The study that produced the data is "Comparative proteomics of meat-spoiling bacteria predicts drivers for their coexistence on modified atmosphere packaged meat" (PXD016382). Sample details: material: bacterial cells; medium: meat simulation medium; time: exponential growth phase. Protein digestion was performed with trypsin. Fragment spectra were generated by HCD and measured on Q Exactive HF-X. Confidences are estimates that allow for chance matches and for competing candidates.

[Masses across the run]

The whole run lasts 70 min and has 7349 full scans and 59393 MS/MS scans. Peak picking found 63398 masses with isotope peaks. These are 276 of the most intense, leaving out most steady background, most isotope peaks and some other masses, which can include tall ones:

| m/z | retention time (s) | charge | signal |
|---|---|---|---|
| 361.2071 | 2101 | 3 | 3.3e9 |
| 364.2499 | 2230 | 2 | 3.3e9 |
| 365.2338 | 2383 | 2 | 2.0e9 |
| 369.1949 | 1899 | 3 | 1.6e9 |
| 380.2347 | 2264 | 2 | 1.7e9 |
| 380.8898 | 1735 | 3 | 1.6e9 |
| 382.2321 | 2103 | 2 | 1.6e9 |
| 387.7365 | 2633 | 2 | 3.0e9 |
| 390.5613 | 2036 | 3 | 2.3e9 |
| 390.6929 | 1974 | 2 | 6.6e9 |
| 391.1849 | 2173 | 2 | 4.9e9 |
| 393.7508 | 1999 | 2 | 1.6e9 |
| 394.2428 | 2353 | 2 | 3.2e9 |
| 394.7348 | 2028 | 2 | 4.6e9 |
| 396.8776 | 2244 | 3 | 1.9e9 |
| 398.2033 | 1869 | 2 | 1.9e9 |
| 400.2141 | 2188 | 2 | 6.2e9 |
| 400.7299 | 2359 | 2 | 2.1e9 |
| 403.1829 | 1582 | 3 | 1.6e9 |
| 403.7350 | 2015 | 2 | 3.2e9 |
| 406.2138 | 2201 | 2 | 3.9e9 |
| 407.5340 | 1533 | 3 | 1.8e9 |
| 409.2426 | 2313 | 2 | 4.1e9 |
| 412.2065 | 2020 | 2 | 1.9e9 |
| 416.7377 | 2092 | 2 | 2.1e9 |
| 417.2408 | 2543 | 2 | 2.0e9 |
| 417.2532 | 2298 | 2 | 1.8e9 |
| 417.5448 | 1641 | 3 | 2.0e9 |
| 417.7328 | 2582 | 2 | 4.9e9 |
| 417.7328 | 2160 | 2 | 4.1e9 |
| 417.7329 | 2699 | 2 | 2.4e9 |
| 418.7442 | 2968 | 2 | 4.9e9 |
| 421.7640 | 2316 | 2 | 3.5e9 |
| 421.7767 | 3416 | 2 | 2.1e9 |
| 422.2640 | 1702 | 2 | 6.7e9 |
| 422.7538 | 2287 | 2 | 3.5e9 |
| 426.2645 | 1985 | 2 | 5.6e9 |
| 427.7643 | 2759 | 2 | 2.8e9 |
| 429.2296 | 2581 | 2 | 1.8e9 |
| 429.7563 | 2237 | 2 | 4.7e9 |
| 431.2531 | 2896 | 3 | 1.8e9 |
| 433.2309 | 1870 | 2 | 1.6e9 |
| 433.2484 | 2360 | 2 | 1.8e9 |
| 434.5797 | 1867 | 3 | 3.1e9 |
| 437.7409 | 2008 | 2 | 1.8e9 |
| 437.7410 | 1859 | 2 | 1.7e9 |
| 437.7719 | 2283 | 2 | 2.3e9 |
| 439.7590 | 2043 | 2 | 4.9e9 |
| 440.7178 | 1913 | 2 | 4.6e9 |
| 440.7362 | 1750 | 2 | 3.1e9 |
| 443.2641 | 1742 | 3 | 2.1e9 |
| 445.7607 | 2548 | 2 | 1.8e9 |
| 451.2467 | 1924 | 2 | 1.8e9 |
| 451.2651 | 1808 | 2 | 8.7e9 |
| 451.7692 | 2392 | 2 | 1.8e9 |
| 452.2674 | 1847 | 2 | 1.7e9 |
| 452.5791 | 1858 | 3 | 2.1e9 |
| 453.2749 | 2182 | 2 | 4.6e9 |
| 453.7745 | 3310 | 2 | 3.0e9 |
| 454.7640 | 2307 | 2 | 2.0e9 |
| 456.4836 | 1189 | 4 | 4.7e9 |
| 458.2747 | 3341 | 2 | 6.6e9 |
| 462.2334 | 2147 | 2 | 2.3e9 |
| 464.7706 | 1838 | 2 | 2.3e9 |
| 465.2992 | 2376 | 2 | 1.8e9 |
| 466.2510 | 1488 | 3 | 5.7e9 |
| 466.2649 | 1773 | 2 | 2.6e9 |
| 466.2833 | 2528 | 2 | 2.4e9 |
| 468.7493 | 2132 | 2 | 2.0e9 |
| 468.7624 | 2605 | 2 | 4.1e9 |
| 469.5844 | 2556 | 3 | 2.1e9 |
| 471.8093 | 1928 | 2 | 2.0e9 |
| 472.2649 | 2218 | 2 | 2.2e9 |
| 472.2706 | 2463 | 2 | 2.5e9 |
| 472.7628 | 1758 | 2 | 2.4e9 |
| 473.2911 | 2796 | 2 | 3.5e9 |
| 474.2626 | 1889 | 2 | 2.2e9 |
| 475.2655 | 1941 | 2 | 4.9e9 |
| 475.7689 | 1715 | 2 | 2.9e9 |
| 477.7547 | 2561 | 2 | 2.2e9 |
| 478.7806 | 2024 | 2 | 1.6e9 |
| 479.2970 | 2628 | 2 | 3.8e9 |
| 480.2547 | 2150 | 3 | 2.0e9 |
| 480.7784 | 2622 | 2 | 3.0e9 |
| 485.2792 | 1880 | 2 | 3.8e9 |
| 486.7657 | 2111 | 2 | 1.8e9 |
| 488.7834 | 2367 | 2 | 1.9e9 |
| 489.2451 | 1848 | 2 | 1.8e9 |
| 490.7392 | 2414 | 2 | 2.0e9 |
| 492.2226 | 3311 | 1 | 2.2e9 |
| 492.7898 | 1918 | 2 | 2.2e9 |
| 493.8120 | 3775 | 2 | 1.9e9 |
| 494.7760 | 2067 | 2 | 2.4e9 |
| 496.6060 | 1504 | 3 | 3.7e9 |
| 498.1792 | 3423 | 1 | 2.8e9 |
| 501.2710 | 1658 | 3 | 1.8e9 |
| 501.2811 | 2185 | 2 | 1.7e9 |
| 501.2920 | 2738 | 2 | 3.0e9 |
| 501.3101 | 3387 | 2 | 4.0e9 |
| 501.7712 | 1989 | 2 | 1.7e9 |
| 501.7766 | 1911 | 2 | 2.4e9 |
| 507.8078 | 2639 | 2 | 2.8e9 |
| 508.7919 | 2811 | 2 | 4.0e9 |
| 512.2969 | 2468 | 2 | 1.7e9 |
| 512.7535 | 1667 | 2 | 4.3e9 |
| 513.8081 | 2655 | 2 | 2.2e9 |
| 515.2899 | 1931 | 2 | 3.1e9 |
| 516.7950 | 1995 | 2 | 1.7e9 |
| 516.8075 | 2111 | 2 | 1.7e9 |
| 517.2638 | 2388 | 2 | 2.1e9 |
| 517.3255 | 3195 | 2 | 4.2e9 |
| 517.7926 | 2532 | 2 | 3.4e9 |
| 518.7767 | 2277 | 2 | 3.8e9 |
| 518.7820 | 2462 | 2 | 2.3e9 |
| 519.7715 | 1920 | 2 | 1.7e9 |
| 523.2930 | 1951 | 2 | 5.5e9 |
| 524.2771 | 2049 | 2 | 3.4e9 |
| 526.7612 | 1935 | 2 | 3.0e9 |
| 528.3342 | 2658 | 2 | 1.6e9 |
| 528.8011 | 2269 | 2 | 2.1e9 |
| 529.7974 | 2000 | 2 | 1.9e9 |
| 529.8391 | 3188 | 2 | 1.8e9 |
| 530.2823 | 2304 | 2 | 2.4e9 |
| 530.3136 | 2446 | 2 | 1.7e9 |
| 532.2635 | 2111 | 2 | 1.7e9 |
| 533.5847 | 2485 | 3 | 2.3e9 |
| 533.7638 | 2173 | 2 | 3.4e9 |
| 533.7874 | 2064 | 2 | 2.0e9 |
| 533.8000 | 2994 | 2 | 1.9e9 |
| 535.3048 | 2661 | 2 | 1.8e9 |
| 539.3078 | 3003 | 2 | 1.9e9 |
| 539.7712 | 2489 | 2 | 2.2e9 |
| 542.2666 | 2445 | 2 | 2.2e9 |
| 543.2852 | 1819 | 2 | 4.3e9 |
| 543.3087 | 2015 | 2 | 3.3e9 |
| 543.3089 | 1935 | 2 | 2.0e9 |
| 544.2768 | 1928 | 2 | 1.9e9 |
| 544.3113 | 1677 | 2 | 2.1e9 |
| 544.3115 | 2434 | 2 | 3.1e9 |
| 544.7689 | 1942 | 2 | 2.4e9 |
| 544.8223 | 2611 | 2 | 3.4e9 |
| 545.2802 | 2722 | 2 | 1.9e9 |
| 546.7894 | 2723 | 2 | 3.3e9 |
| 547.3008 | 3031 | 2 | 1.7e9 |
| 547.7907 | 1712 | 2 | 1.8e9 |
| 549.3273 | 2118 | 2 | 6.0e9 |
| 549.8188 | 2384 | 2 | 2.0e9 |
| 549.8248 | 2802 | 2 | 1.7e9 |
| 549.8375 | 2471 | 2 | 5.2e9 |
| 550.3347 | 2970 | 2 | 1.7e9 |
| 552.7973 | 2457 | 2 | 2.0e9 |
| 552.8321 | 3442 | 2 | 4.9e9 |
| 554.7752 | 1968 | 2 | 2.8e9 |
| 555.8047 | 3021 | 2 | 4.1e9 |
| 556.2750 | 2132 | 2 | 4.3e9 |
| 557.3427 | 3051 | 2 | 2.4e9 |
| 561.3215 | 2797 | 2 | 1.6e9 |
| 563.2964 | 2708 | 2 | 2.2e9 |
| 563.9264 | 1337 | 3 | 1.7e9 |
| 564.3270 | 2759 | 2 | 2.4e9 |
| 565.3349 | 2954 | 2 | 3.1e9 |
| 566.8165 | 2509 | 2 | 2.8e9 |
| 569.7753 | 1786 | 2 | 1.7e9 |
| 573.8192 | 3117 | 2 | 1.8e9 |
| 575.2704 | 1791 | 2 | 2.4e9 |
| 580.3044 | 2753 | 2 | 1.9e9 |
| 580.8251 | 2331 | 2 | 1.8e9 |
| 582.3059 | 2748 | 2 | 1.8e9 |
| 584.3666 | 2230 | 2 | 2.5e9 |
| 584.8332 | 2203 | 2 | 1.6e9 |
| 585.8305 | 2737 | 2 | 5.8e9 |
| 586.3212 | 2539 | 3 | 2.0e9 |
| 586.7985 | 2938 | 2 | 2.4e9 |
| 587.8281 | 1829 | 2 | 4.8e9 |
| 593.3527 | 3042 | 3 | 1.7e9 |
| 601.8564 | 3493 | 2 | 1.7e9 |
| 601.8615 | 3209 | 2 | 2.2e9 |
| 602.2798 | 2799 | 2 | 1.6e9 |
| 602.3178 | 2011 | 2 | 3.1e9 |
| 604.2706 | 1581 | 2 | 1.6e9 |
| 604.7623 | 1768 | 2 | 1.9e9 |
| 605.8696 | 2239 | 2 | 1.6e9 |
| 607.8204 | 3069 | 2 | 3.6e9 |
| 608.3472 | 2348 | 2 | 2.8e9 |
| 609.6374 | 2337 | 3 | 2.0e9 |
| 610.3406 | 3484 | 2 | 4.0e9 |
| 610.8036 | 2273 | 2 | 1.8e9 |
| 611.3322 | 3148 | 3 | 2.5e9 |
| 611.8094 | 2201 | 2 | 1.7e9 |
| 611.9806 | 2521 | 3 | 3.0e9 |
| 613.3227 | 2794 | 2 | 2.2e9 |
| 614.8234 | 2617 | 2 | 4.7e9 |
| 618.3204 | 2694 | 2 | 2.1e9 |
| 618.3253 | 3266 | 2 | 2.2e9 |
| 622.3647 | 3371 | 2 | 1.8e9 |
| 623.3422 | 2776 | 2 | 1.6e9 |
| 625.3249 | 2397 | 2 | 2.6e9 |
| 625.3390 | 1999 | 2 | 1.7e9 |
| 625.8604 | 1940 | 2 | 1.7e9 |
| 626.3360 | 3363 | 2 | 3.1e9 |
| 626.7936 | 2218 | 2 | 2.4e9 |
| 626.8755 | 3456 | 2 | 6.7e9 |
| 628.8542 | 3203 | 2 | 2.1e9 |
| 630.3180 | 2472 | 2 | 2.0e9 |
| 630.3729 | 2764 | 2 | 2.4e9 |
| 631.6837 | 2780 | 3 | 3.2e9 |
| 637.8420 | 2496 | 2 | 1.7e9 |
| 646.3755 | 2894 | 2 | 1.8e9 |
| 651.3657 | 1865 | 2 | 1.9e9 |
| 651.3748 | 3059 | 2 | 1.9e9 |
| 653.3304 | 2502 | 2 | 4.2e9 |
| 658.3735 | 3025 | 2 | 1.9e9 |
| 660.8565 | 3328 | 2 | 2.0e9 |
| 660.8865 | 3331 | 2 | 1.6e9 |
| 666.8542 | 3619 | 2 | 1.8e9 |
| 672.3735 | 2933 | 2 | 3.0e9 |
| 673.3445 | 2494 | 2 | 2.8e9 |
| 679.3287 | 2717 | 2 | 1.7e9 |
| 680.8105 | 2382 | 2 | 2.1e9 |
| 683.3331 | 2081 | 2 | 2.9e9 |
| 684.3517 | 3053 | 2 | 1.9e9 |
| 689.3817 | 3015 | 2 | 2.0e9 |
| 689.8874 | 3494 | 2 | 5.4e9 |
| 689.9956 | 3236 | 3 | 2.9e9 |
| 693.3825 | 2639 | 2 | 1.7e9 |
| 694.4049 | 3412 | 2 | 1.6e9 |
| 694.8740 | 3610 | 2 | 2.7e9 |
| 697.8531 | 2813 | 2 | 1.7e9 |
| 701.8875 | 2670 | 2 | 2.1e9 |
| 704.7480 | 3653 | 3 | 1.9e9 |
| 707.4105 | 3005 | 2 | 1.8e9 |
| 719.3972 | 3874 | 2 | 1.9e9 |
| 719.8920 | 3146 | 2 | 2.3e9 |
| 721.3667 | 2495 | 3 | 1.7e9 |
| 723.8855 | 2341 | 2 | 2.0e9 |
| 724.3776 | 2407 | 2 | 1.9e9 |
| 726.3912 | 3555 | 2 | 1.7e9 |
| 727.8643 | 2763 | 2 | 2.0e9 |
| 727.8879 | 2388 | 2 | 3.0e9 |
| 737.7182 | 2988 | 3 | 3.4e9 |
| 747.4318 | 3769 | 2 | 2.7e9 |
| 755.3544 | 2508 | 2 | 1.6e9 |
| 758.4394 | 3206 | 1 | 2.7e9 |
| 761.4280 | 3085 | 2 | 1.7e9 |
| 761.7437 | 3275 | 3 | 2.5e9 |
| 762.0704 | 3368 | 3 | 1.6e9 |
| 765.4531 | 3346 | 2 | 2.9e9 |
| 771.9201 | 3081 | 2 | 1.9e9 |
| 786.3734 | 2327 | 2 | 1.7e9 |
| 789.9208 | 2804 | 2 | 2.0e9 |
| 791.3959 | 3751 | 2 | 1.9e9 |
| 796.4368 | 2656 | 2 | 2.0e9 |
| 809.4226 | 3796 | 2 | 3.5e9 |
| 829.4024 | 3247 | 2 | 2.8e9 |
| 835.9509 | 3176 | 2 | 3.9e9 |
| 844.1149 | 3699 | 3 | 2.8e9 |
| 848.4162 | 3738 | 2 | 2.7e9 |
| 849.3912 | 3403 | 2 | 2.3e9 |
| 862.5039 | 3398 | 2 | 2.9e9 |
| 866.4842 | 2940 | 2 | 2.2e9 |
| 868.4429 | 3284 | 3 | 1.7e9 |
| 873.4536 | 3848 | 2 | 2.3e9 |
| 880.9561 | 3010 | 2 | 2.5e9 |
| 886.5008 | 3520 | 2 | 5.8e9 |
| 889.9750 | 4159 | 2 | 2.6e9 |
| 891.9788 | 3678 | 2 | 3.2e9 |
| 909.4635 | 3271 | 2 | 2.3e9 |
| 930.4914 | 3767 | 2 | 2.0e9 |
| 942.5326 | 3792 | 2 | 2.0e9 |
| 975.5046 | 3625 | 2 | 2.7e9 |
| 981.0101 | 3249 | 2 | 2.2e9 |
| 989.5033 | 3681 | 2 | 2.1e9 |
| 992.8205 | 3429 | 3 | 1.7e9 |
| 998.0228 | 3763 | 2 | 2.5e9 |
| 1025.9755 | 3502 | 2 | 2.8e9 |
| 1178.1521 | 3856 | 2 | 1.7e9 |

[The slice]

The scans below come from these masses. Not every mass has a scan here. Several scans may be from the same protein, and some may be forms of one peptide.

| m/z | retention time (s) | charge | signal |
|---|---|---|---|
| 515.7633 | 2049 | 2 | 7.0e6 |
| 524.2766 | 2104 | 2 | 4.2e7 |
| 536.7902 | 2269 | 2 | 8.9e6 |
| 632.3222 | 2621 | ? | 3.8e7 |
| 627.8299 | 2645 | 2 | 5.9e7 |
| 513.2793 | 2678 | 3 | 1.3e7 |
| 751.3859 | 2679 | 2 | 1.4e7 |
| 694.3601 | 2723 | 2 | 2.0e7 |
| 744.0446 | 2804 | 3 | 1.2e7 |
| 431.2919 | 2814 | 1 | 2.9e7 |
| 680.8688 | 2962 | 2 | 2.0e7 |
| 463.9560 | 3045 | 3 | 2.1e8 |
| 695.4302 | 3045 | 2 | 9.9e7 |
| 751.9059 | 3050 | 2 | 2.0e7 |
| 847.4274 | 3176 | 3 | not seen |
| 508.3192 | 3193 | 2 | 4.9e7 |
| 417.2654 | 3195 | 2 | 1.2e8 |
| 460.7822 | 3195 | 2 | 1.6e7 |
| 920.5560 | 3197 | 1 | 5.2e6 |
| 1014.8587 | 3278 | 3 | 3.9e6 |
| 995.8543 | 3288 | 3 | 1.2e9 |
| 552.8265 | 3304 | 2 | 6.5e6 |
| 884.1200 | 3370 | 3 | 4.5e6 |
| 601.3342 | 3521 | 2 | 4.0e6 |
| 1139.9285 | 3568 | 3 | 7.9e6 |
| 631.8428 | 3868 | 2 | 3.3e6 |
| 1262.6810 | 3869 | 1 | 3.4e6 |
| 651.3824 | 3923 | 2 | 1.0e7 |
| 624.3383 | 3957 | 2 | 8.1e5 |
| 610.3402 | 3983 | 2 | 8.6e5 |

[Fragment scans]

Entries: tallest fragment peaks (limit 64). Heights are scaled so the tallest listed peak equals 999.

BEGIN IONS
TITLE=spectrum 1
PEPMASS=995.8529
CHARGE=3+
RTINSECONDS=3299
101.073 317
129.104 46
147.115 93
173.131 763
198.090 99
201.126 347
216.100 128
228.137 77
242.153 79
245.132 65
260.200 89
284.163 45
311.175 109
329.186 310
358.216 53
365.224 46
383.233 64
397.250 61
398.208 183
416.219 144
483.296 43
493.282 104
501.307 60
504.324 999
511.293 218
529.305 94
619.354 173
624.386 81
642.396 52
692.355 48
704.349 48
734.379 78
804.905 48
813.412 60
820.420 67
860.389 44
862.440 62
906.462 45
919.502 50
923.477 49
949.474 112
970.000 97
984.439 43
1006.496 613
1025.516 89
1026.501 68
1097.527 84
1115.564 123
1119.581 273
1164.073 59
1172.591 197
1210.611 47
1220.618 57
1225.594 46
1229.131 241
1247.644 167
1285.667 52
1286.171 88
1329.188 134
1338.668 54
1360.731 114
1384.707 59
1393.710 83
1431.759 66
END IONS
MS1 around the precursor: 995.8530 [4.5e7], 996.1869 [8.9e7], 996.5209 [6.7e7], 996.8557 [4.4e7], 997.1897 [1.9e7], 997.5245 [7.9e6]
Candidate: TVQSLLNYQGAGHNAAIQIGSQDDPFIK
Chance of being right: 99%
Not ruled out: n/a
Peak assignments: 101.073 [immonium Q] | 129.104 [y1-H2O+] | 147.115 [y1+] | 173.131 [a2+] | 198.090 [internal QS-H2O] | 201.126 [b2+] | 216.100 [internal QS] | 228.137 [internal VQ] | 242.153 [internal IQ] | 245.132 [internal PF] | 260.200 [y2+] | 311.175 [b3-H2O+] | 329.186 [b3+] | 358.216 [internal PFI] | 398.208 [b4-H2O+] | 416.219 [b4+] | 501.307 [a5+] | 504.324 [y4+] | 511.293 [b5-H2O+] | 529.305 [b5+] | 619.354 [y5+] | 642.396 [b6+] | 734.379 [y6+] | 804.905 [b16-NH3++] | 813.412 [b16++] | 862.440 [y7+] | 919.502 [b8+] | 949.474 [y8+] | 970.000 [y19++] | 1006.496 [y9+] | 1025.516 [y20-NH3++] | 1115.564 [y21++] | 1119.581 [y10+] | 1164.073 [y22-NH3++] | 1172.591 [y22++] | 1220.618 [y23-NH3++] | 1229.131 [y23++] | 1247.644 [y11+] | 1285.667 [y24++] | 1286.171 [y24++ isotope] | 1329.188 [y25++] | 1360.731 [y12+] | 1384.707 [y26-NH3++] | 1431.759 [y13+]

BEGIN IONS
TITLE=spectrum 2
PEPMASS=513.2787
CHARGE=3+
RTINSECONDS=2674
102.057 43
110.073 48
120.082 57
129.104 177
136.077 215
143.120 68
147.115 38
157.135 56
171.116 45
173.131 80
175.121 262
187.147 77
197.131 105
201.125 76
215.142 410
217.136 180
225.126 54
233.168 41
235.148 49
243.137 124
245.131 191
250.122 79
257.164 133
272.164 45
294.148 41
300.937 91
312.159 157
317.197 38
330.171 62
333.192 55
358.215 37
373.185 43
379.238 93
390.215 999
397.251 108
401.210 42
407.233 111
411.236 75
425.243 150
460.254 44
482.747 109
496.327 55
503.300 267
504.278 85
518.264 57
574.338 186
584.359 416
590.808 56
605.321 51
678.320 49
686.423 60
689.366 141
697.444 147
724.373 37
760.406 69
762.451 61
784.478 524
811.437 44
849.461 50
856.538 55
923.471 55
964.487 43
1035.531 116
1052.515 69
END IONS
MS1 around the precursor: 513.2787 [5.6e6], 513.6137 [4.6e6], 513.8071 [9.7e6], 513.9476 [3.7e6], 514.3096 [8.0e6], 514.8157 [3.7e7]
Candidate: PFIKEYADAIGASR
Chance of being right: 99%
Not ruled out: n/a
Peak assignments: 102.057 [immonium E] | 120.082 [immonium F] | 136.077 [immonium Y] | 143.120 [internal IG-CO] | 171.116 [internal IG] | 175.121 [y1+] | 217.136 [a2+] | 235.148 [b4-NH3++] | 245.131 [b2+] | 333.192 [y3+] | 358.215 [b3+] | 373.185 [y4-NH3+] | 390.215 [y4+] | 482.747 [b8++] | 503.300 [y5+] | 518.264 [b9++] | 574.338 [y6+] | 590.808 [y11++] | 689.366 [y7+] | 760.406 [y8+] | 849.461 [b7+] | 923.471 [y9+] | 964.487 [b8+] | 1035.531 [b9+] | 1052.515 [y10+]

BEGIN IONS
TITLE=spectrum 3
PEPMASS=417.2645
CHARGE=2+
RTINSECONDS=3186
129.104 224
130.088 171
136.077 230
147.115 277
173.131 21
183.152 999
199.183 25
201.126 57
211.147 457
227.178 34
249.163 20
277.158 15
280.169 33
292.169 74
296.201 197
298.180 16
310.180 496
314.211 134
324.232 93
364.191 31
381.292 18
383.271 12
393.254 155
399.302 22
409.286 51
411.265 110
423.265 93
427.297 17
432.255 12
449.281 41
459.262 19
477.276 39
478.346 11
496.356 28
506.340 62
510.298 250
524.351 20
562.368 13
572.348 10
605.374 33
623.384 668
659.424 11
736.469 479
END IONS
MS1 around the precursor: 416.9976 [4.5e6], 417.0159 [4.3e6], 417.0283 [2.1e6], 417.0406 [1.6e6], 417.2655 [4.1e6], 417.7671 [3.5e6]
Candidate: PLLSIYK
Chance of being right: 99%
Not ruled out: n/a
Peak assignments: 129.104 [y1-H2O+] | 130.088 [y1-NH3+] | 136.077 [immonium Y] | 147.115 [y1+] | 173.131 [internal LS-CO] | 183.152 [a2+] | 199.183 [internal LL-CO] | 201.126 [internal LS] | 211.147 [b2+] | 227.178 [internal LL] | 249.163 [internal IY-CO] | 277.158 [internal IY] | 292.169 [y2-H2O+] | 296.201 [internal LLS-H2O] | 310.180 [y2+] | 314.211 [internal LLS] | 324.232 [b3+] | 364.191 [internal SIY] | 383.271 [a4+] | 393.254 [b4-H2O+] | 411.265 [b4+] | 423.265 [y3+] | 427.297 [internal LLSI] | 477.276 [internal LSIY] | 496.356 [a5+] | 506.340 [b5-H2O+] | 510.298 [y4+] | 524.351 [b5+] | 605.374 [y5-H2O+] | 623.384 [y5+] | 736.469 [y6+]

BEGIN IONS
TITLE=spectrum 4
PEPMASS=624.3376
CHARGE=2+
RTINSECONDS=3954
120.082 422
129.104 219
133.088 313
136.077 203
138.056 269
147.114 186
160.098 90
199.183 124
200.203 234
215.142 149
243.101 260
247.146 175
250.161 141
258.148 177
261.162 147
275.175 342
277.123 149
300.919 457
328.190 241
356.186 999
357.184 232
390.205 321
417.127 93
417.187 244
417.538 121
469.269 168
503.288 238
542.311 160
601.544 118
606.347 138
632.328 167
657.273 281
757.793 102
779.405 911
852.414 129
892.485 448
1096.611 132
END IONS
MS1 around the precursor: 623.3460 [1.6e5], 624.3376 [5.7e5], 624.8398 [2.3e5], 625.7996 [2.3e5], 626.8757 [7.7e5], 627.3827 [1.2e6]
Candidate: [+27.9949]-DVLLFELDQK
Chance of being right: 85%
Not ruled out: n/a
Peak assignments: 120.082 [immonium F] | 129.104 [y1-H2O+] | 147.114 [y1+] | 243.101 [b2+] | 258.148 [y2-NH3+] | 261.162 [internal LF] | 275.175 [y2+] | 277.123 [internal FE] | 328.190 [a3+] | 356.186 [b3+] | 390.205 [y3+] | 469.269 [b4+] | 503.288 [y4+] | 632.328 [y5+] | 779.405 [y6+] | 892.485 [y7+]

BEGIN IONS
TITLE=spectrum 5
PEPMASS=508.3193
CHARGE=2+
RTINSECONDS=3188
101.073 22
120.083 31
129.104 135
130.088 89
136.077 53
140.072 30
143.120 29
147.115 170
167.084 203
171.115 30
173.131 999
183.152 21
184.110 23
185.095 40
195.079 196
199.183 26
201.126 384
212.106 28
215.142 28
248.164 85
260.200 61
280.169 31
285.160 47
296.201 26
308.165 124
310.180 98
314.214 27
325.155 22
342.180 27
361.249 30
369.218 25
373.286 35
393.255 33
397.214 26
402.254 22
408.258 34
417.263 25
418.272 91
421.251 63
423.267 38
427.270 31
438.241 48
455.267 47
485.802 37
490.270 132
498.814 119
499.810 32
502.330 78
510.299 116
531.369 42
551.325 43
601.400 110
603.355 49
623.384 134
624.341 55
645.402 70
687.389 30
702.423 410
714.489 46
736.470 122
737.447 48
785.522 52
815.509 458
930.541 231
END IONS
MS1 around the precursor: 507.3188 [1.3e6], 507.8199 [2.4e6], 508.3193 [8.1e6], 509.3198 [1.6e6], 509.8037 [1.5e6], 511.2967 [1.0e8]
Candidate: no peptide assigned

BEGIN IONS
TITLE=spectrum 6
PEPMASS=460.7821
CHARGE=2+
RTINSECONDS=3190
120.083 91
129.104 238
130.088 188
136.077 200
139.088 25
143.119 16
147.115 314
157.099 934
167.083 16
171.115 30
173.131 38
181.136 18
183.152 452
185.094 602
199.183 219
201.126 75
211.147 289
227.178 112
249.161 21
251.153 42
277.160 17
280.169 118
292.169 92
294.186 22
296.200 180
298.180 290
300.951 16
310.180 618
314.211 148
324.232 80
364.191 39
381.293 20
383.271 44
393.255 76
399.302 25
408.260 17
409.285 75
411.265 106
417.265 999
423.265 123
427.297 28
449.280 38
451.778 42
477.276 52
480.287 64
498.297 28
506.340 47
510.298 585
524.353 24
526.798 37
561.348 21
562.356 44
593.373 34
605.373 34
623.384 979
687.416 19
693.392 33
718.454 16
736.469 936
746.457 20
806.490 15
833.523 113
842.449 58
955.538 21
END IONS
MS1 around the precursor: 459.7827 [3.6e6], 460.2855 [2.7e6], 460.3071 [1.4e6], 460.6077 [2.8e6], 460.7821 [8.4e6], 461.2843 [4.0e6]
Relative to scan 3, this peptide measures about 87.04 Da heavier. The two peak together, so the shorter may have broken off the longer in the ion source. Shared peaks include scan 3's y1+, y2+, y3+, y4+, y5+ and y6+. Shifted by that mass: that scan's b2+ to 298.180 (b3+ here), b3+ to 411.265 (b4+ here), b4+ to 498.297 (b5+ here).
Candidate: SPLLSIYK
Chance of being right: 99%
Not ruled out: n/a
Peak assignments: 129.104 [y1-H2O+] | 130.088 [y1-NH3+] | 136.077 [immonium Y] | 147.115 [y1+] | 157.099 [a2+] | 167.083 [b2-H2O+] | 173.131 [internal LS-CO] | 183.152 [internal PL-CO] | 185.094 [b2+] | 199.183 [internal LL-CO] | 201.126 [internal LS] | 211.147 [internal PL] | 227.178 [internal LL] | 249.161 [internal IY-CO] | 277.160 [internal IY] | 280.169 [b3-H2O+] | 292.169 [y2-H2O+] | 296.200 [internal LLS-H2O] | 298.180 [b3+] | 310.180 [y2+] | 314.211 [internal LLS] | 324.232 [internal PLL] | 364.191 [internal SIY] | 383.271 [a4+] | 393.255 [b4-H2O+] | 408.260 [y7-H2O++] | 411.265 [b4+] | 417.265 [y7++] | 423.265 [y3+] | 427.297 [internal LLSI] | 451.778 [precursor-H2O++] | 477.276 [internal LSIY] | 480.287 [b5-H2O+] | 498.297 [b5+] | 510.298 [y4+] | 524.353 [internal PLLSI] | 593.373 [b6-H2O+] | 605.373 [y5-H2O+] | 623.384 [y5+] | 687.416 [internal PLLSIY] | 718.454 [y6-H2O+] | 736.469 [y6+] | 833.523 [y7+]

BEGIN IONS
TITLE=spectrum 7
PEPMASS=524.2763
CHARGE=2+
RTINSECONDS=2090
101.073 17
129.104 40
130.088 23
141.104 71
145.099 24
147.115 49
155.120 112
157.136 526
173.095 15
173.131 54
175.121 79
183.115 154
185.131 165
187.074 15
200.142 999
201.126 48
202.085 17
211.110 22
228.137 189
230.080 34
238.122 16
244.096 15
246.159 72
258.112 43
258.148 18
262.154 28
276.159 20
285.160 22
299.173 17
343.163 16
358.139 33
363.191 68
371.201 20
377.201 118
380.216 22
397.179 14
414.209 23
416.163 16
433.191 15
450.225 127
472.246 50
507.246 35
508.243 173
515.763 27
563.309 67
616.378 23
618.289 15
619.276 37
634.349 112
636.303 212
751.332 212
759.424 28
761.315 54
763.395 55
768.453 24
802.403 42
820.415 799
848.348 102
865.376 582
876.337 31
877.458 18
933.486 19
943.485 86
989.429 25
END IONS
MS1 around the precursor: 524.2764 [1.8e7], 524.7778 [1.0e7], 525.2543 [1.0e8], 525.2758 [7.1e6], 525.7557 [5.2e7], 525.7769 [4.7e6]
Candidate: NIGEALSSEK
Chance of being right: 99%
Not ruled out: n/a
Peak assignments: 129.104 [y1-H2O+] | 130.088 [y1-NH3+] | 147.115 [y1+] | 173.131 [internal LS-CO] | 183.115 [internal LS-H2O] | 187.074 [internal GE] | 200.142 [a2+] | 201.126 [internal LS] | 211.110 [b2-NH3+] | 228.137 [b2+] | 258.112 [internal GEA] | 258.148 [y2-H2O+] | 276.159 [y2+] | 285.160 [b3+] | 363.191 [y3+] | 397.179 [b4-NH3+] | 450.225 [y4+] | 515.763 [precursor-NH3++] | 563.309 [y5+] | 634.349 [y6+] | 763.395 [y7+] | 802.403 [y8-H2O+] | 820.415 [y8+]
Probably co-isolated: ALNDQMMAR, charge 2, m/z 525.25; its peaks: 175.121 [y1+] | 185.131 [b2+] | 246.159 [y2+] | 299.173 [b3+] | 377.201 [y3+] | 508.243 [y4+] | 636.303 [y5+] | 751.332 [y6+] | 865.376 [y7+]

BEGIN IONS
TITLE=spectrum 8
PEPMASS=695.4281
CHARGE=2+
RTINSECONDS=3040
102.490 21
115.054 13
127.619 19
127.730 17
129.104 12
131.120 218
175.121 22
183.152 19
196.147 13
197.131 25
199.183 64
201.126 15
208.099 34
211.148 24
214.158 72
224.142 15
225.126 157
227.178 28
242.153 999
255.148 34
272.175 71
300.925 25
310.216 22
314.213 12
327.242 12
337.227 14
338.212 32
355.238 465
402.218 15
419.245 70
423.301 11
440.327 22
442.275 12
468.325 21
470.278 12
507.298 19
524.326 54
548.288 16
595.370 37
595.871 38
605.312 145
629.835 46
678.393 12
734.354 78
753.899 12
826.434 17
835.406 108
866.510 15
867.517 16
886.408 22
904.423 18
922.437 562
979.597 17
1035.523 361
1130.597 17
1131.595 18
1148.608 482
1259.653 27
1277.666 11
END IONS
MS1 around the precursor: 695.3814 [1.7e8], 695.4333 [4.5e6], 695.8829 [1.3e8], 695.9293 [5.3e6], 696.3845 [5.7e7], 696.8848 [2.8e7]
Candidate: LSPLLSIYKVEK
Chance of being right: 90%
Not ruled out: n/a
Peak assignments: 129.104 [y1-H2O+] | 201.126 [b2+] | 595.370 [y10++] | 595.871 [y10++ isotope] | 866.510 [y7+] | 867.517 [y7+ isotope] | 979.597 [y8+]

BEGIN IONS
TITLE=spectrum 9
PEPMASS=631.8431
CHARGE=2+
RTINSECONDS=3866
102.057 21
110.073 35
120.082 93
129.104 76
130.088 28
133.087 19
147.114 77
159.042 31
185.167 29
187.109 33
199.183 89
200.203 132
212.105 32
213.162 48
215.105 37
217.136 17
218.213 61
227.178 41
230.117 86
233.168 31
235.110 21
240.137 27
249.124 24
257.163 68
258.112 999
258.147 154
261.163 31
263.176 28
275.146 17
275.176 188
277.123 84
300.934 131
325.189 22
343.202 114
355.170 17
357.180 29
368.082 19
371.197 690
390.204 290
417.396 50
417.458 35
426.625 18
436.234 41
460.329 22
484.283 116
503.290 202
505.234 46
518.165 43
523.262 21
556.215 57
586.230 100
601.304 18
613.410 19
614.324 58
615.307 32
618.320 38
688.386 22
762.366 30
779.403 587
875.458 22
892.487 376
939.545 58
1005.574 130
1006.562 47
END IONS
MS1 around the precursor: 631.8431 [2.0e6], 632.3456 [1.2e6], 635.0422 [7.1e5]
Against scan 4, this peptide measures about 15.01 Da heavier. Recurring here: that scan's y1+, y2+, y3+, y4+, y6+ and y7+. Shifted by that mass: that scan's b2+ to 258.112, b3+ to 371.197, b4+ to 484.283.
Candidate: [+43.0058]-DVLLFELDQK
Chance of being right: 90%
Not ruled out: n/a
Peak assignments: 102.057 [immonium E] | 120.082 [immonium F] | 129.104 [y1-H2O+] | 130.088 [y1-NH3+] | 147.114 [y1+] | 159.042 [b1+] | 185.167 [internal VL-CO] | 199.183 [internal LL-CO] | 213.162 [internal VL] | 227.178 [internal LL] | 230.117 [a2+] | 233.168 [internal LF-CO] | 257.163 [y2-H2O+] | 258.112 [b2+] | 258.147 [y2-NH3+] | 261.163 [internal LF] | 275.176 [y2+] | 277.123 [internal FE] | 343.202 [a3+] | 357.180 [internal LDQ] | 371.197 [b3+] | 390.204 [y3+] | 484.283 [b4+] | 503.290 [y4+] | 505.234 [internal FELD] | 614.324 [y5-H2O+] | 615.307 [y5-NH3+] | 779.403 [y6+] | 875.458 [y7-NH3+] | 892.487 [y7+] | 1005.574 [y8+]

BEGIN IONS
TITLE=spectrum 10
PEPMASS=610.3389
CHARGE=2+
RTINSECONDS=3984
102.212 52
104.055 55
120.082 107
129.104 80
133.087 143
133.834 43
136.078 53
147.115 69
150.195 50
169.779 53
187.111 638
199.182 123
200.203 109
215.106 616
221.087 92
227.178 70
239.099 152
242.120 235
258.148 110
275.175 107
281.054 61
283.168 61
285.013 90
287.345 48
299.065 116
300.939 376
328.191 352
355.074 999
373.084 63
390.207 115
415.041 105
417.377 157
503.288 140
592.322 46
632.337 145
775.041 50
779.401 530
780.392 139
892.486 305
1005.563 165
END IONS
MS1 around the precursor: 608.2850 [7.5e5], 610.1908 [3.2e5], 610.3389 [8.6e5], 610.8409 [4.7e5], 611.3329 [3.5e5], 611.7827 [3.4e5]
Against scan 4, the neutral mass is about 28.00 Da lighter. Shared peaks include that scan's y1+, y2+, y4+, y5+, y6+ and y7+. Moved by the same mass: that scan's b2+ to 215.106, b3+ to 328.191.
Candidate: DVLLFELDQK
Chance of being right: 99%
Not ruled out: n/a
Peak assignments: 120.082 [immonium F] | 129.104 [y1-H2O+] | 147.115 [y1+] | 187.111 [a2+] | 199.182 [internal LL-CO] | 215.106 [b2+] | 227.178 [internal LL] | 258.148 [y2-NH3+] | 275.175 [y2+] | 328.191 [b3+] | 390.207 [y6++] | 503.288 [y4+] | 632.337 [y5+] | 779.401 [y6+] | 892.486 [y7+] | 1005.563 [y8+]

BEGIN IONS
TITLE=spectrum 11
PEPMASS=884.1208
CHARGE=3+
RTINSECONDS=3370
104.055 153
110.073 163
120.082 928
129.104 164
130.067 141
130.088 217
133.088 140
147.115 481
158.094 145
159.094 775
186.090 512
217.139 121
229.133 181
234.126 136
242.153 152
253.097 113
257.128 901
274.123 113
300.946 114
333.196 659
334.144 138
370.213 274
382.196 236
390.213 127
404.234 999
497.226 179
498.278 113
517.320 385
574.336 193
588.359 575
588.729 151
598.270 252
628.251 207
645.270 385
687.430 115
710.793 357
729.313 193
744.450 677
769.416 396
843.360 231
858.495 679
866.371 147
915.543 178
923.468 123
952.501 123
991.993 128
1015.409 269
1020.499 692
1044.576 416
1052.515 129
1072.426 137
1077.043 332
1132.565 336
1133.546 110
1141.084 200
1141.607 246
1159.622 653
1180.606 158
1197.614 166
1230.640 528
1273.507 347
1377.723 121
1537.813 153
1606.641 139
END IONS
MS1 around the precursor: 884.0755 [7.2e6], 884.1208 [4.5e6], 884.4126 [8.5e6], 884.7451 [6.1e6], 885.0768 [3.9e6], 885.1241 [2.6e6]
Against scan 2, this peptide measures about 1112.53 Da heavier. Shared peaks include that scan's y3+, y4+, y6+, y9+ and y10+.
Candidate: NAAIQIGSQDDPFIKEYADAIGASR
Chance of being right: 99%
Not ruled out: n/a
Peak assignments: 120.082 [immonium F] | 158.094 [a2+] | 186.090 [b2+] | 229.133 [a3+] | 242.153 [internal AIG] | 257.128 [b3+] | 333.196 [y3+] | 370.213 [b4+] | 390.213 [y4+] | 498.278 [b5+] | 574.336 [y6+] | 769.416 [y14++] | 923.468 [y9+] | 991.993 [y18++] | 1020.499 [y19++] | 1052.515 [y10+] | 1077.043 [y20++] | 1132.565 [y21-NH3++] | 1180.606 [y11+] | 1197.614 [y22++] | 1537.813 [y14+]

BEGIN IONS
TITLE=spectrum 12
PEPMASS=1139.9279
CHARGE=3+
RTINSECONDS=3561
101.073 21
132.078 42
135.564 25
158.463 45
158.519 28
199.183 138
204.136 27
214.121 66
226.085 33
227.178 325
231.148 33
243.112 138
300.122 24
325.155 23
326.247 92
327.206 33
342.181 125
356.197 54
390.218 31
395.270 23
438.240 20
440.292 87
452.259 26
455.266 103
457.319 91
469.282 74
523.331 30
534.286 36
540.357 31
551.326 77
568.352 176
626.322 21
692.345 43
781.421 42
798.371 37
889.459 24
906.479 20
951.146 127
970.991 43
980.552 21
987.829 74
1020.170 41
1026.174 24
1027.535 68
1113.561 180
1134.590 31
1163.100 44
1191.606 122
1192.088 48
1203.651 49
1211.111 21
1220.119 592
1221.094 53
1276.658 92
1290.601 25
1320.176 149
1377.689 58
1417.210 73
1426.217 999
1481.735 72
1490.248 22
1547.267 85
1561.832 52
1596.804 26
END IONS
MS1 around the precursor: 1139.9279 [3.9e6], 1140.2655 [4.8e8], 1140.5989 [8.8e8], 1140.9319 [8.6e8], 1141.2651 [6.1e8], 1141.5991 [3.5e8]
Candidate: no confident match

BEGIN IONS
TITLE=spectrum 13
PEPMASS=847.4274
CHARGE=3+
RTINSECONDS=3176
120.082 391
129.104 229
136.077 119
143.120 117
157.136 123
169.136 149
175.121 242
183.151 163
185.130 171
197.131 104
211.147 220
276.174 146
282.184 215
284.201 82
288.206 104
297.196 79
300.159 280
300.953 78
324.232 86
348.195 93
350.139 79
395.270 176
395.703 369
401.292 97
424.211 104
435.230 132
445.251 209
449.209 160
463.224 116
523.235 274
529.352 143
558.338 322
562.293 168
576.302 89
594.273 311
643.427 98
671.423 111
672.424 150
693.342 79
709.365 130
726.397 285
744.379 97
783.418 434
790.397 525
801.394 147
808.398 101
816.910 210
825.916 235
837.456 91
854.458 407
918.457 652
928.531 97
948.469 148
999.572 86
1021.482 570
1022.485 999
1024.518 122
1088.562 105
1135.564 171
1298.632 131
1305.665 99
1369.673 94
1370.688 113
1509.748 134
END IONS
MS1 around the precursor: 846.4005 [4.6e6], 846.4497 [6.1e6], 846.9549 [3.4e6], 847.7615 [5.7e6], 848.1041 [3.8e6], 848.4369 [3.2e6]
Candidate: IADYVFKPNAEGFGIAGPVAGM[+15.9949]SGR
Chance of being right: 90%
Not ruled out: n/a
Peak assignments: 120.082 [immonium F] | 136.077 [immonium Y] | 157.136 [a2+] | 175.121 [y1+] | 185.130 [b2+] | 300.159 [b3+] | 350.139 [internal ADY] | 395.703 [y8++] | 424.211 [y9++] | 435.230 [a4+] | 449.209 [internal ADYV] | 463.224 [b4+] | 523.235 [y5+] | 562.293 [b5+] | 594.273 [y6+] | 693.342 [y7+] | 709.365 [b6+] | 726.397 [y8-CH4SO+] | 783.418 [y9-CH4SO+] | 790.397 [y8+] | 837.456 [b7+] | 854.458 [y10-CH4SO+] | 918.457 [y10+] | 1088.562 [y12+] | 1305.665 [b12+] | 1509.748 [b14+]

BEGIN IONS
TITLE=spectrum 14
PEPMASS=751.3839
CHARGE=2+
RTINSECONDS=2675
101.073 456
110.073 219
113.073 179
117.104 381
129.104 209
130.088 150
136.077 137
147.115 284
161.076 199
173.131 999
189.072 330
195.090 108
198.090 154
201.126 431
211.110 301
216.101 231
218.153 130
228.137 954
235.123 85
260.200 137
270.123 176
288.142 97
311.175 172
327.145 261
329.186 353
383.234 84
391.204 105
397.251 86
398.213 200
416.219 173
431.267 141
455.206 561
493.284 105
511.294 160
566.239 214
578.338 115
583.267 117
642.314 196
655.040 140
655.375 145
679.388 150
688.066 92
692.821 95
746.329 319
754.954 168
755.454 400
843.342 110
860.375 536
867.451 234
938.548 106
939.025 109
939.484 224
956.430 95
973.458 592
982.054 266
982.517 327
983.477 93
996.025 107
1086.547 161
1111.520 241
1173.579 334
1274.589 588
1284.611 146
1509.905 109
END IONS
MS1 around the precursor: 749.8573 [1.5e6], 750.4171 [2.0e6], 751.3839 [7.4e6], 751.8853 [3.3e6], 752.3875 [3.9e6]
Against scan 1, this peptide measures about 1483.78 Da lighter. The peaks in common include that scan's b2+, b3+ and b4+.
Candidate: TVQSLLNYQGAGHN
Chance of being right: 99%
Not ruled out: n/a
Peak assignments: 101.073 [immonium Q] | 110.073 [immonium H] | 136.077 [immonium Y] | 173.131 [a2+] | 195.090 [internal GH] | 198.090 [internal QS-H2O] | 201.126 [b2+] | 216.101 [internal QS] | 228.137 [internal VQ] | 270.123 [y2+] | 311.175 [b3-H2O+] | 327.145 [y3+] | 329.186 [b3+] | 391.204 [internal LNY] | 398.213 [b4-H2O+] | 416.219 [b4+] | 455.206 [y5+] | 511.294 [b5-H2O+] | 566.239 [y6-NH3+] | 583.267 [y6+] | 642.314 [y12-H2O++] | 746.329 [y7+] | 843.342 [y8-NH3+] | 860.375 [y8+] | 956.430 [y9-NH3+] | 973.458 [y9+] | 1086.547 [y10+] | 1173.579 [y11+] | 1284.611 [y12-NH3+]

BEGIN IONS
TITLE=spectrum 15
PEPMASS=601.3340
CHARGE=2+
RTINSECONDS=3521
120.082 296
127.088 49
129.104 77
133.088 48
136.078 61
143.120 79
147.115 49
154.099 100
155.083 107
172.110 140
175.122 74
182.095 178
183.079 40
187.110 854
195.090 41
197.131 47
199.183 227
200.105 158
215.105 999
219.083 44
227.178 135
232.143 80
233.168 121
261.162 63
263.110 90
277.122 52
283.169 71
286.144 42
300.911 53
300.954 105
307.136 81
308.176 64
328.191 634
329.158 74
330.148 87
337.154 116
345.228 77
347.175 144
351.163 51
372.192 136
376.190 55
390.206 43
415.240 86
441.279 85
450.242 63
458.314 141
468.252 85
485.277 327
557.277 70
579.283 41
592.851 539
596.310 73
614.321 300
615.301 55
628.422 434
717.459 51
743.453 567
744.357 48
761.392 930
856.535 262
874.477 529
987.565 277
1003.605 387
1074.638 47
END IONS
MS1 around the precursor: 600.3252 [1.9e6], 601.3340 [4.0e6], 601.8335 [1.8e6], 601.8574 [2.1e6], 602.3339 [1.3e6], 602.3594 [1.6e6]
Compared with scan 10, the neutral mass is about 18.01 Da lighter. Recurring here: scan 10's b2+, b3+ and y1+. Moved by the same mass: that scan's y4+ to 485.277, y5+ to 614.321, y6+ to 761.392, y7+ to 874.477, y8+ to 987.565.
Candidate: DVLLFELD[-18.0106]QK
Chance of being right: 85%
Not ruled out: n/a
Peak assignments: 120.082 [immonium F] | 129.104 [y1-H2O+] | 147.115 [y1+] | 187.110 [a2+] | 199.183 [internal LL-CO] | 215.105 [b2+] | 227.178 [internal LL] | 233.168 [internal LF-CO] | 261.162 [internal LF] | 277.122 [internal FE] | 328.191 [b3+] | 372.192 [y3+] | 390.206 [internal LFE] | 441.279 [b4+] | 468.252 [y4-NH3+] | 485.277 [y4+] | 596.310 [y5-H2O+] | 614.321 [y5+] | 761.392 [y6+] | 874.477 [y7+] | 987.565 [y8+]

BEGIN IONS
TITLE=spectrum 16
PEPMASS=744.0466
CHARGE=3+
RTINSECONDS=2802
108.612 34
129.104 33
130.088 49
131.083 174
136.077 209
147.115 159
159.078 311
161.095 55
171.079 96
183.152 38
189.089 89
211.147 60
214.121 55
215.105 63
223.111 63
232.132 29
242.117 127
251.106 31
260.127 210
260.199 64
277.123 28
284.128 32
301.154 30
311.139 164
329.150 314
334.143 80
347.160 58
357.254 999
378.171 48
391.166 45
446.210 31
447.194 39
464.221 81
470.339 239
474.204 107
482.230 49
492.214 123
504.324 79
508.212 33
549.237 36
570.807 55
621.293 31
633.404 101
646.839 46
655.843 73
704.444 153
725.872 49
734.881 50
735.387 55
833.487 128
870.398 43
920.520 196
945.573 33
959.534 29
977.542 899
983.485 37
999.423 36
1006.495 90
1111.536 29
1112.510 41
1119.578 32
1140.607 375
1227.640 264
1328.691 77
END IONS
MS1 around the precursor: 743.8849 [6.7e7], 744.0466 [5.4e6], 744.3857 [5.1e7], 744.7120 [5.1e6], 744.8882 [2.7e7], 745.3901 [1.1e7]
Relative to scan 1, the neutral mass is about 755.42 Da lighter. Shared peaks include scan 1's y1+, y2+, y4+, y9+ and y10+.
Candidate: YQGAGHNAAIQIGSQDDPFIK
Chance of being right: 85%
Not ruled out: n/a
Peak assignments: 129.104 [y1-H2O+] | 130.088 [y1-NH3+] | 136.077 [immonium Y] | 147.115 [y1+] | 260.199 [y2+] | 504.324 [y4+] | 870.398 [b9+] | 983.485 [b10+] | 1006.495 [y9+] | 1111.536 [b11+] | 1119.578 [y10+]

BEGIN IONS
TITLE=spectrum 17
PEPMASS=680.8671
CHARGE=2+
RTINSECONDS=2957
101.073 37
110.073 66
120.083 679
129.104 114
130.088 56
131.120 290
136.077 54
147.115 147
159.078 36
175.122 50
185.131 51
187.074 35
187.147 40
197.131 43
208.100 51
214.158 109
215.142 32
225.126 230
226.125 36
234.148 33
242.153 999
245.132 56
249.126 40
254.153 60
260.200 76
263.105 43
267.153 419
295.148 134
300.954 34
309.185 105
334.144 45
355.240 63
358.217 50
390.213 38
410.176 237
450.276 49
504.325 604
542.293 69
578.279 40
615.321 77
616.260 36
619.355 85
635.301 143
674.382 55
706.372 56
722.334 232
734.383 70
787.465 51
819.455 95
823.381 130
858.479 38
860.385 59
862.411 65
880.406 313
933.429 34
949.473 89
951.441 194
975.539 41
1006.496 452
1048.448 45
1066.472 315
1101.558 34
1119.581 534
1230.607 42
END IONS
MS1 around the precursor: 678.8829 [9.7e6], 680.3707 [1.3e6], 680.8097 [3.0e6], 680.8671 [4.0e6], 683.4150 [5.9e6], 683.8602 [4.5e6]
Against scan 16, the neutral mass is about 869.40 Da lighter. The peaks in common include that scan's y1+, y2+, y4+, y9+ and y10+.
Candidate: IQIGSQDDPFIK
Chance of being right: 99%
Not ruled out: n/a
Peak assignments: 101.073 [immonium Q] | 120.083 [immonium F] | 129.104 [y1-H2O+] | 130.088 [y1-NH3+] | 147.115 [y1+] | 214.158 [a2+] | 225.126 [b2-NH3+] | 242.153 [b2+] | 245.132 [internal PF] | 260.200 [y2+] | 355.240 [b3+] | 358.217 [internal PFI] | 504.325 [y4+] | 615.321 [y11-H2O++] | 619.355 [y5+] | 734.383 [y6+] | 949.473 [y8+] | 1006.496 [y9+] | 1119.581 [y10+] | 1230.607 [y11-NH3+]

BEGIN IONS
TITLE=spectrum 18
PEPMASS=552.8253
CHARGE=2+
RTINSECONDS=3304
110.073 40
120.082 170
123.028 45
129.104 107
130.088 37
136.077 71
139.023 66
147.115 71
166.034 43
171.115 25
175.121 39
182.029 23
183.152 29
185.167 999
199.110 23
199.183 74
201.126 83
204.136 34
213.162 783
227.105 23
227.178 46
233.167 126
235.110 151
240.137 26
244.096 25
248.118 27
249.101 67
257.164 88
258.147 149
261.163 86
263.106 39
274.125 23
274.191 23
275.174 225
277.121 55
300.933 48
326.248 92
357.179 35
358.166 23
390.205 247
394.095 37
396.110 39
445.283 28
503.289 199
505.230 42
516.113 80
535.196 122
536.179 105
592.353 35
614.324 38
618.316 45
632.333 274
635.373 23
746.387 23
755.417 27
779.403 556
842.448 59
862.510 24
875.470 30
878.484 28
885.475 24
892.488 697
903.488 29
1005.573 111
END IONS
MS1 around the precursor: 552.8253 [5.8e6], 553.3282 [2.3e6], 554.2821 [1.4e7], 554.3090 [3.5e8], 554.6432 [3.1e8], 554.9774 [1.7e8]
Compared with scan 10, this peptide measures about 115.03 Da lighter. Recurring here: that scan's y1+, y2+, y4+, y5+, y6+, y7+ and y8+. Moved by the same mass: that scan's b3+ to 213.162 (b2+ here).
Candidate: VLLFELDQK
Chance of being right: 99%
Not ruled out: n/a
Peak assignments: 120.082 [immonium F] | 129.104 [y1-H2O+] | 130.088 [y1-NH3+] | 147.115 [y1+] | 185.167 [a2+] | 199.183 [internal LL-CO] | 213.162 [b2+] | 227.178 [internal LL] | 233.167 [internal LF-CO] | 244.096 [internal DQ] | 257.164 [y2-H2O+] | 258.147 [y2-NH3+] | 261.163 [internal LF] | 275.174 [y2+] | 277.121 [internal FE] | 326.248 [b3+] | 357.179 [internal LDQ] | 358.166 [internal ELD] | 390.205 [y3+] | 503.289 [y4+] | 614.324 [y5-H2O+] | 632.333 [y5+] | 779.403 [y6+] | 892.488 [y7+] | 1005.573 [y8+]

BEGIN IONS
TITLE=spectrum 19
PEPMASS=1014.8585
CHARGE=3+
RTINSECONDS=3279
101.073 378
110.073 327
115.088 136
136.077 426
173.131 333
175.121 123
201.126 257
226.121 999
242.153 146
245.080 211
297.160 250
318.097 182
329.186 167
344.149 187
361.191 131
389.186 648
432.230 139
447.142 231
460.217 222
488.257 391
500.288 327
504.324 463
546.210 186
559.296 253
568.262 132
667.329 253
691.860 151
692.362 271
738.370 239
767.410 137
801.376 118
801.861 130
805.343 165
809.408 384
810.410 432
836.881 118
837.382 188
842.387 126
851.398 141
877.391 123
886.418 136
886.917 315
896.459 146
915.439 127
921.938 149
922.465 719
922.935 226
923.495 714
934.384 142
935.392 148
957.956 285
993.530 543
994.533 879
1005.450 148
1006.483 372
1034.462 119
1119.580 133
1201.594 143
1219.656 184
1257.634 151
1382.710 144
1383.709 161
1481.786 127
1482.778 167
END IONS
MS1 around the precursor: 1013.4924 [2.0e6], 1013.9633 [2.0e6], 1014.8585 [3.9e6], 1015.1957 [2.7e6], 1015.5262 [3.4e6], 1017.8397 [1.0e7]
Candidate: TVQSLLNYQGAGH[+57.0215]NAAIQIGSQDDPFIK
Chance of being right: 30%
Not ruled out: n/a
Peak assignments: 101.073 [immonium Q] | 110.073 [immonium H] | 136.077 [immonium Y] | 173.131 [a2+] | 201.126 [b2+] | 329.186 [b3+] | 504.324 [y4+] | 1119.580 [y10+] | 1257.634 [y23++]

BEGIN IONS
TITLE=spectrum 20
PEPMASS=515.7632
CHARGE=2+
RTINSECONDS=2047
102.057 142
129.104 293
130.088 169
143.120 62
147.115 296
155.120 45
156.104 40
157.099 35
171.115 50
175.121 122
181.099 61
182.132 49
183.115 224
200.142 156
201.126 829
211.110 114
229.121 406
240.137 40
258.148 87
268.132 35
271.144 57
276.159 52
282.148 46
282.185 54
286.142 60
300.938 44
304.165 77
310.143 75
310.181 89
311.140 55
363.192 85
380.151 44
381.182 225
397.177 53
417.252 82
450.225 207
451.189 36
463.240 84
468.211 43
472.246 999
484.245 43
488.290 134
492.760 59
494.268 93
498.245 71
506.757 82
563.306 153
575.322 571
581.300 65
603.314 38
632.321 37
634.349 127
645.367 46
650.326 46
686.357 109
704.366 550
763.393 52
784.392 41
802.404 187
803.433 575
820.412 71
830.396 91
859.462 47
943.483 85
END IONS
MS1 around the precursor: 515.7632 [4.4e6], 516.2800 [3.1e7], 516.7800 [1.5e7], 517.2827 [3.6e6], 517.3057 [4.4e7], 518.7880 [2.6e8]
Against scan 7, this peptide measures about 17.03 Da lighter. The peaks in common include that scan's y1+, y2+, y3+, y4+, y5+, y6+, y7+ and y8+. Moved by the same mass: that scan's b2+ to 211.110, b3+ to 268.132.
Candidate: N[-17.0265]IGEALSSEK
Chance of being right: 75%
Not ruled out: n/a
Peak assignments: 102.057 [immonium E] | 129.104 [y1-H2O+] | 130.088 [y1-NH3+] | 147.115 [y1+] | 183.115 [a2+] | 211.110 [b2+] | 240.137 [a3+] | 258.148 [y2-H2O+] | 268.132 [b3+] | 276.159 [y2+] | 363.192 [y3+] | 380.151 [b4-NH3+] | 397.177 [b4+] | 450.225 [y4+] | 451.189 [b5-NH3+] | 468.211 [b5+] | 506.757 [precursor-H2O++] | 563.306 [y5+] | 581.300 [b6+] | 634.349 [y6+] | 650.326 [b7-H2O+] | 763.393 [y7+] | 802.404 [y8-H2O+] | 820.412 [y8+]

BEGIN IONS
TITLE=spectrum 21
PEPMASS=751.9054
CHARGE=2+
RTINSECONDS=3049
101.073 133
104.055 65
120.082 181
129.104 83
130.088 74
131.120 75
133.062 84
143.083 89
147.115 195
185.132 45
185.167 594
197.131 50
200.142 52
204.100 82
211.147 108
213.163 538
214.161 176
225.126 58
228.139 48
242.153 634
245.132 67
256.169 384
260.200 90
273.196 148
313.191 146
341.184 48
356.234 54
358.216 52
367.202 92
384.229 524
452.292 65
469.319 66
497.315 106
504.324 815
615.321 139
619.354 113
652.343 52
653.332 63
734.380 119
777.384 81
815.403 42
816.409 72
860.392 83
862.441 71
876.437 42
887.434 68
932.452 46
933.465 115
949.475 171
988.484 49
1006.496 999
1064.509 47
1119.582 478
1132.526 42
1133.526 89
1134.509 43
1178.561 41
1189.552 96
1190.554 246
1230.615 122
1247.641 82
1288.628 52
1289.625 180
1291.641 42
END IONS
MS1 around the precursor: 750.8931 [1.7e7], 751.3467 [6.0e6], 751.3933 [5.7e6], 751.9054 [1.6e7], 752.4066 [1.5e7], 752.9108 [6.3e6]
Relative to scan 17, the neutral mass is about 142.08 Da heavier. The peaks in common include scan 17's y1+, y2+, y4+, y5+, y6+, y8+, y9+ and y10+. Moved by the same mass: scan 17's b2+ to 384.229 (b4+ here), b3+ to 497.315 (b5+ here).
Candidate: AAIQIGSQDDPFIK
Chance of being right: 99%
Not ruled out: n/a
Peak assignments: 101.073 [immonium Q] | 120.082 [immonium F] | 129.104 [y1-H2O+] | 130.088 [y1-NH3+] | 143.083 [b2+] | 147.115 [y1+] | 185.132 [internal AI] | 242.153 [internal IQ] | 245.132 [internal PF] | 256.169 [b3+] | 260.200 [y2+] | 313.191 [internal AIQ] | 356.234 [a4+] | 358.216 [internal PFI] | 367.202 [b4-NH3+] | 384.229 [b4+] | 469.319 [a5+] | 497.315 [b5+] | 504.324 [y4+] | 615.321 [y11-H2O++] | 619.354 [y5+] | 734.380 [y6+] | 862.441 [y7+] | 932.452 [y8-NH3+] | 949.475 [y8+] | 988.484 [y9-H2O+] | 1006.496 [y9+] | 1119.582 [y10+] | 1230.615 [y11-NH3+] | 1247.641 [y11+]

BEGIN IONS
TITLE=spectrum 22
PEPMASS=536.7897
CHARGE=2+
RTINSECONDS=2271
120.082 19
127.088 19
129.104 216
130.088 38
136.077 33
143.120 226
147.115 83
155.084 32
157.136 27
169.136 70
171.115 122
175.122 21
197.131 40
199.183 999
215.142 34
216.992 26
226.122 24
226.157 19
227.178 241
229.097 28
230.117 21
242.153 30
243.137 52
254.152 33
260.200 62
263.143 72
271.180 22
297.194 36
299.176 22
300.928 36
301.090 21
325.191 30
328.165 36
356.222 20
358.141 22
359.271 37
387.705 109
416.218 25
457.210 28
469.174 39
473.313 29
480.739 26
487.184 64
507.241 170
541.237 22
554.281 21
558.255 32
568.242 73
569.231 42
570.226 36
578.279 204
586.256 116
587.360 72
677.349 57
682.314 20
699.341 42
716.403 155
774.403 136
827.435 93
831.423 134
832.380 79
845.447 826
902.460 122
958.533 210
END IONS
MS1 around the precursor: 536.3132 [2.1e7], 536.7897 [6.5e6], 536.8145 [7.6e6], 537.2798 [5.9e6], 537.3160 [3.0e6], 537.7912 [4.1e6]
Candidate: GIAGPVAGMSGR
Chance of being right: 99%
Not ruled out: n/a
Peak assignments: 143.120 [a2+] | 171.115 [b2+] | 175.122 [y1+] | 226.122 [internal AGP] | 242.153 [b3+] | 254.152 [internal GPV] | 271.180 [a4+] | 299.176 [b4+] | 325.191 [internal AGPV] | 387.705 [y8++] | 416.218 [y9++] | 507.241 [y5+] | 578.279 [y6+] | 677.349 [y7+] | 774.403 [y8+] | 831.423 [y9+] | 902.460 [y10+]

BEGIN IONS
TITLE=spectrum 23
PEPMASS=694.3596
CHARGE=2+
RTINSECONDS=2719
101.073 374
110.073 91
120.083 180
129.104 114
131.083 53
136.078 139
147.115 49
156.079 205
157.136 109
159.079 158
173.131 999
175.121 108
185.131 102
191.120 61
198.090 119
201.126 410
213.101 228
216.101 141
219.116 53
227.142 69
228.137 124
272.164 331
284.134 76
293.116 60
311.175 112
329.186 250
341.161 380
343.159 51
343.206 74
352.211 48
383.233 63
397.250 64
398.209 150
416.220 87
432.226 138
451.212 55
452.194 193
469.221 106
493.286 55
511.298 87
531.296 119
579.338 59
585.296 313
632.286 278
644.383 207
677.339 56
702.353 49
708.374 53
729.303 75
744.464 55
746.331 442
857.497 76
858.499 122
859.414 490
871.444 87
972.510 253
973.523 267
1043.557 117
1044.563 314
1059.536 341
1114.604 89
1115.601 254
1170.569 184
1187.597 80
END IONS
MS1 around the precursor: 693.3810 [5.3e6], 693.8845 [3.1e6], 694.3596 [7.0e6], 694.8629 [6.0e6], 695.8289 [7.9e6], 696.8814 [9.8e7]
Against scan 14, the neutral mass is about 114.05 Da lighter. The peaks in common include that scan's b2+, b3+ and b4+. Shifted by that mass: that scan's y2+ to 156.079 (y1+ here), y3+ to 213.101 (y2+ here), y5+ to 341.161 (y4+ here), y6+ to 469.221 (y5+ here), y7+ to 632.286 (y6+ here).
Candidate: TVQSLLNYQGAGH
Chance of being right: 99%
Not ruled out: n/a
Peak assignments: 101.073 [immonium Q] | 110.073 [immonium H] | 136.078 [immonium Y] | 156.079 [y1+] | 173.131 [a2+] | 198.090 [internal QS-H2O] | 201.126 [b2+] | 213.101 [y2+] | 216.101 [internal QS] | 228.137 [internal VQ] | 311.175 [b3-H2O+] | 329.186 [b3+] | 341.161 [y4+] | 398.209 [b4-H2O+] | 416.220 [b4+] | 452.194 [y5-NH3+] | 469.221 [y5+] | 511.298 [b5-H2O+] | 585.296 [y11-H2O++] | 632.286 [y6+] | 729.303 [y7-NH3+] | 746.331 [y7+] | 859.414 [y8+] | 972.510 [y9+] | 1059.536 [y10+] | 1170.569 [y11-NH3+] | 1187.597 [y11+]

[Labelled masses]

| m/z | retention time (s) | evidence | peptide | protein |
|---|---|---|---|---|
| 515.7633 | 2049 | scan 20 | N[-17.0265]IGEALSSEK (uncertain) | adhE, if the peptide is right |
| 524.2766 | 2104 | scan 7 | NIGEALSSEK | adhE |
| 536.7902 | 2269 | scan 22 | GIAGPVAGMSGR | adhE |
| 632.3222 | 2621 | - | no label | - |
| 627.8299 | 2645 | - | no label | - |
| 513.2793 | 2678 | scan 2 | PFIKEYADAIGASR | adhE |
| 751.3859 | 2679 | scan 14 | TVQSLLNYQGAGHN | adhE |
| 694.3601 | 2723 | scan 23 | TVQSLLNYQGAGH | adhE |
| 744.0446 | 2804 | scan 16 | YQGAGHNAAIQIGSQDDPFIK | adhE |
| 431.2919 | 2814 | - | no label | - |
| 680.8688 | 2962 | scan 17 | IQIGSQDDPFIK | adhE |
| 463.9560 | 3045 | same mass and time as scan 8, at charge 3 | LSPLLSIYKVEK | adhE |
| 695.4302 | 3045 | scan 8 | LSPLLSIYKVEK | adhE |
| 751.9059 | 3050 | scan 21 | AAIQIGSQDDPFIK | adhE |
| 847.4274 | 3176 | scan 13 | IADYVFKPNAEGFGIAGPVAGM[+15.9949]SGR | adhE |
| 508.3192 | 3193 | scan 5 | no label | - |
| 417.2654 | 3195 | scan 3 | PLLSIYK | adhE |
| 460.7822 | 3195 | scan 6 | SPLLSIYK | adhE |
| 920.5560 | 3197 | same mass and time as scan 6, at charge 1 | SPLLSIYK | adhE |
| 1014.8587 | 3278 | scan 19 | TVQSLLNYQGAGH[+57.0215]NAAIQIGSQDDPFIK (only a guess) | adhE, if the peptide is right |
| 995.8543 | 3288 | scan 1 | TVQSLLNYQGAGHNAAIQIGSQDDPFIK | adhE |
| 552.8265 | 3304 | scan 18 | VLLFELDQK | adhE |
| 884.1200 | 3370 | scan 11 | NAAIQIGSQDDPFIKEYADAIGASR | adhE |
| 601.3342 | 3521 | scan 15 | DVLLFELD[-18.0106]QK | adhE |
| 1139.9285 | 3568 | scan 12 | no label | - |
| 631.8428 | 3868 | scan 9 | [+43.0058]-DVLLFELDQK | adhE |
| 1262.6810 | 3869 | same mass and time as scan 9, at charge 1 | [+43.0058]-DVLLFELDQK | adhE |
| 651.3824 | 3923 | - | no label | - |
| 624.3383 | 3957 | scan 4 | [+27.9949]-DVLLFELDQK | adhE |
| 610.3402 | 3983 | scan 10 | DVLLFELDQK | adhE |

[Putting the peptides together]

- Scans 1, 2, 3, 4, 6, 7, 8, 9, 10, 11, 13, 14, 15, 16, 17, 18, 21, 22 and 23: 16 peptides of Aldehyde-alcohol dehydrogenase (adhE, A0A9Q3SXY5). These scans cover residues 303-327, 342-373 and 380-417 of its 900 residues. Scans 19 and 20 may belong here too.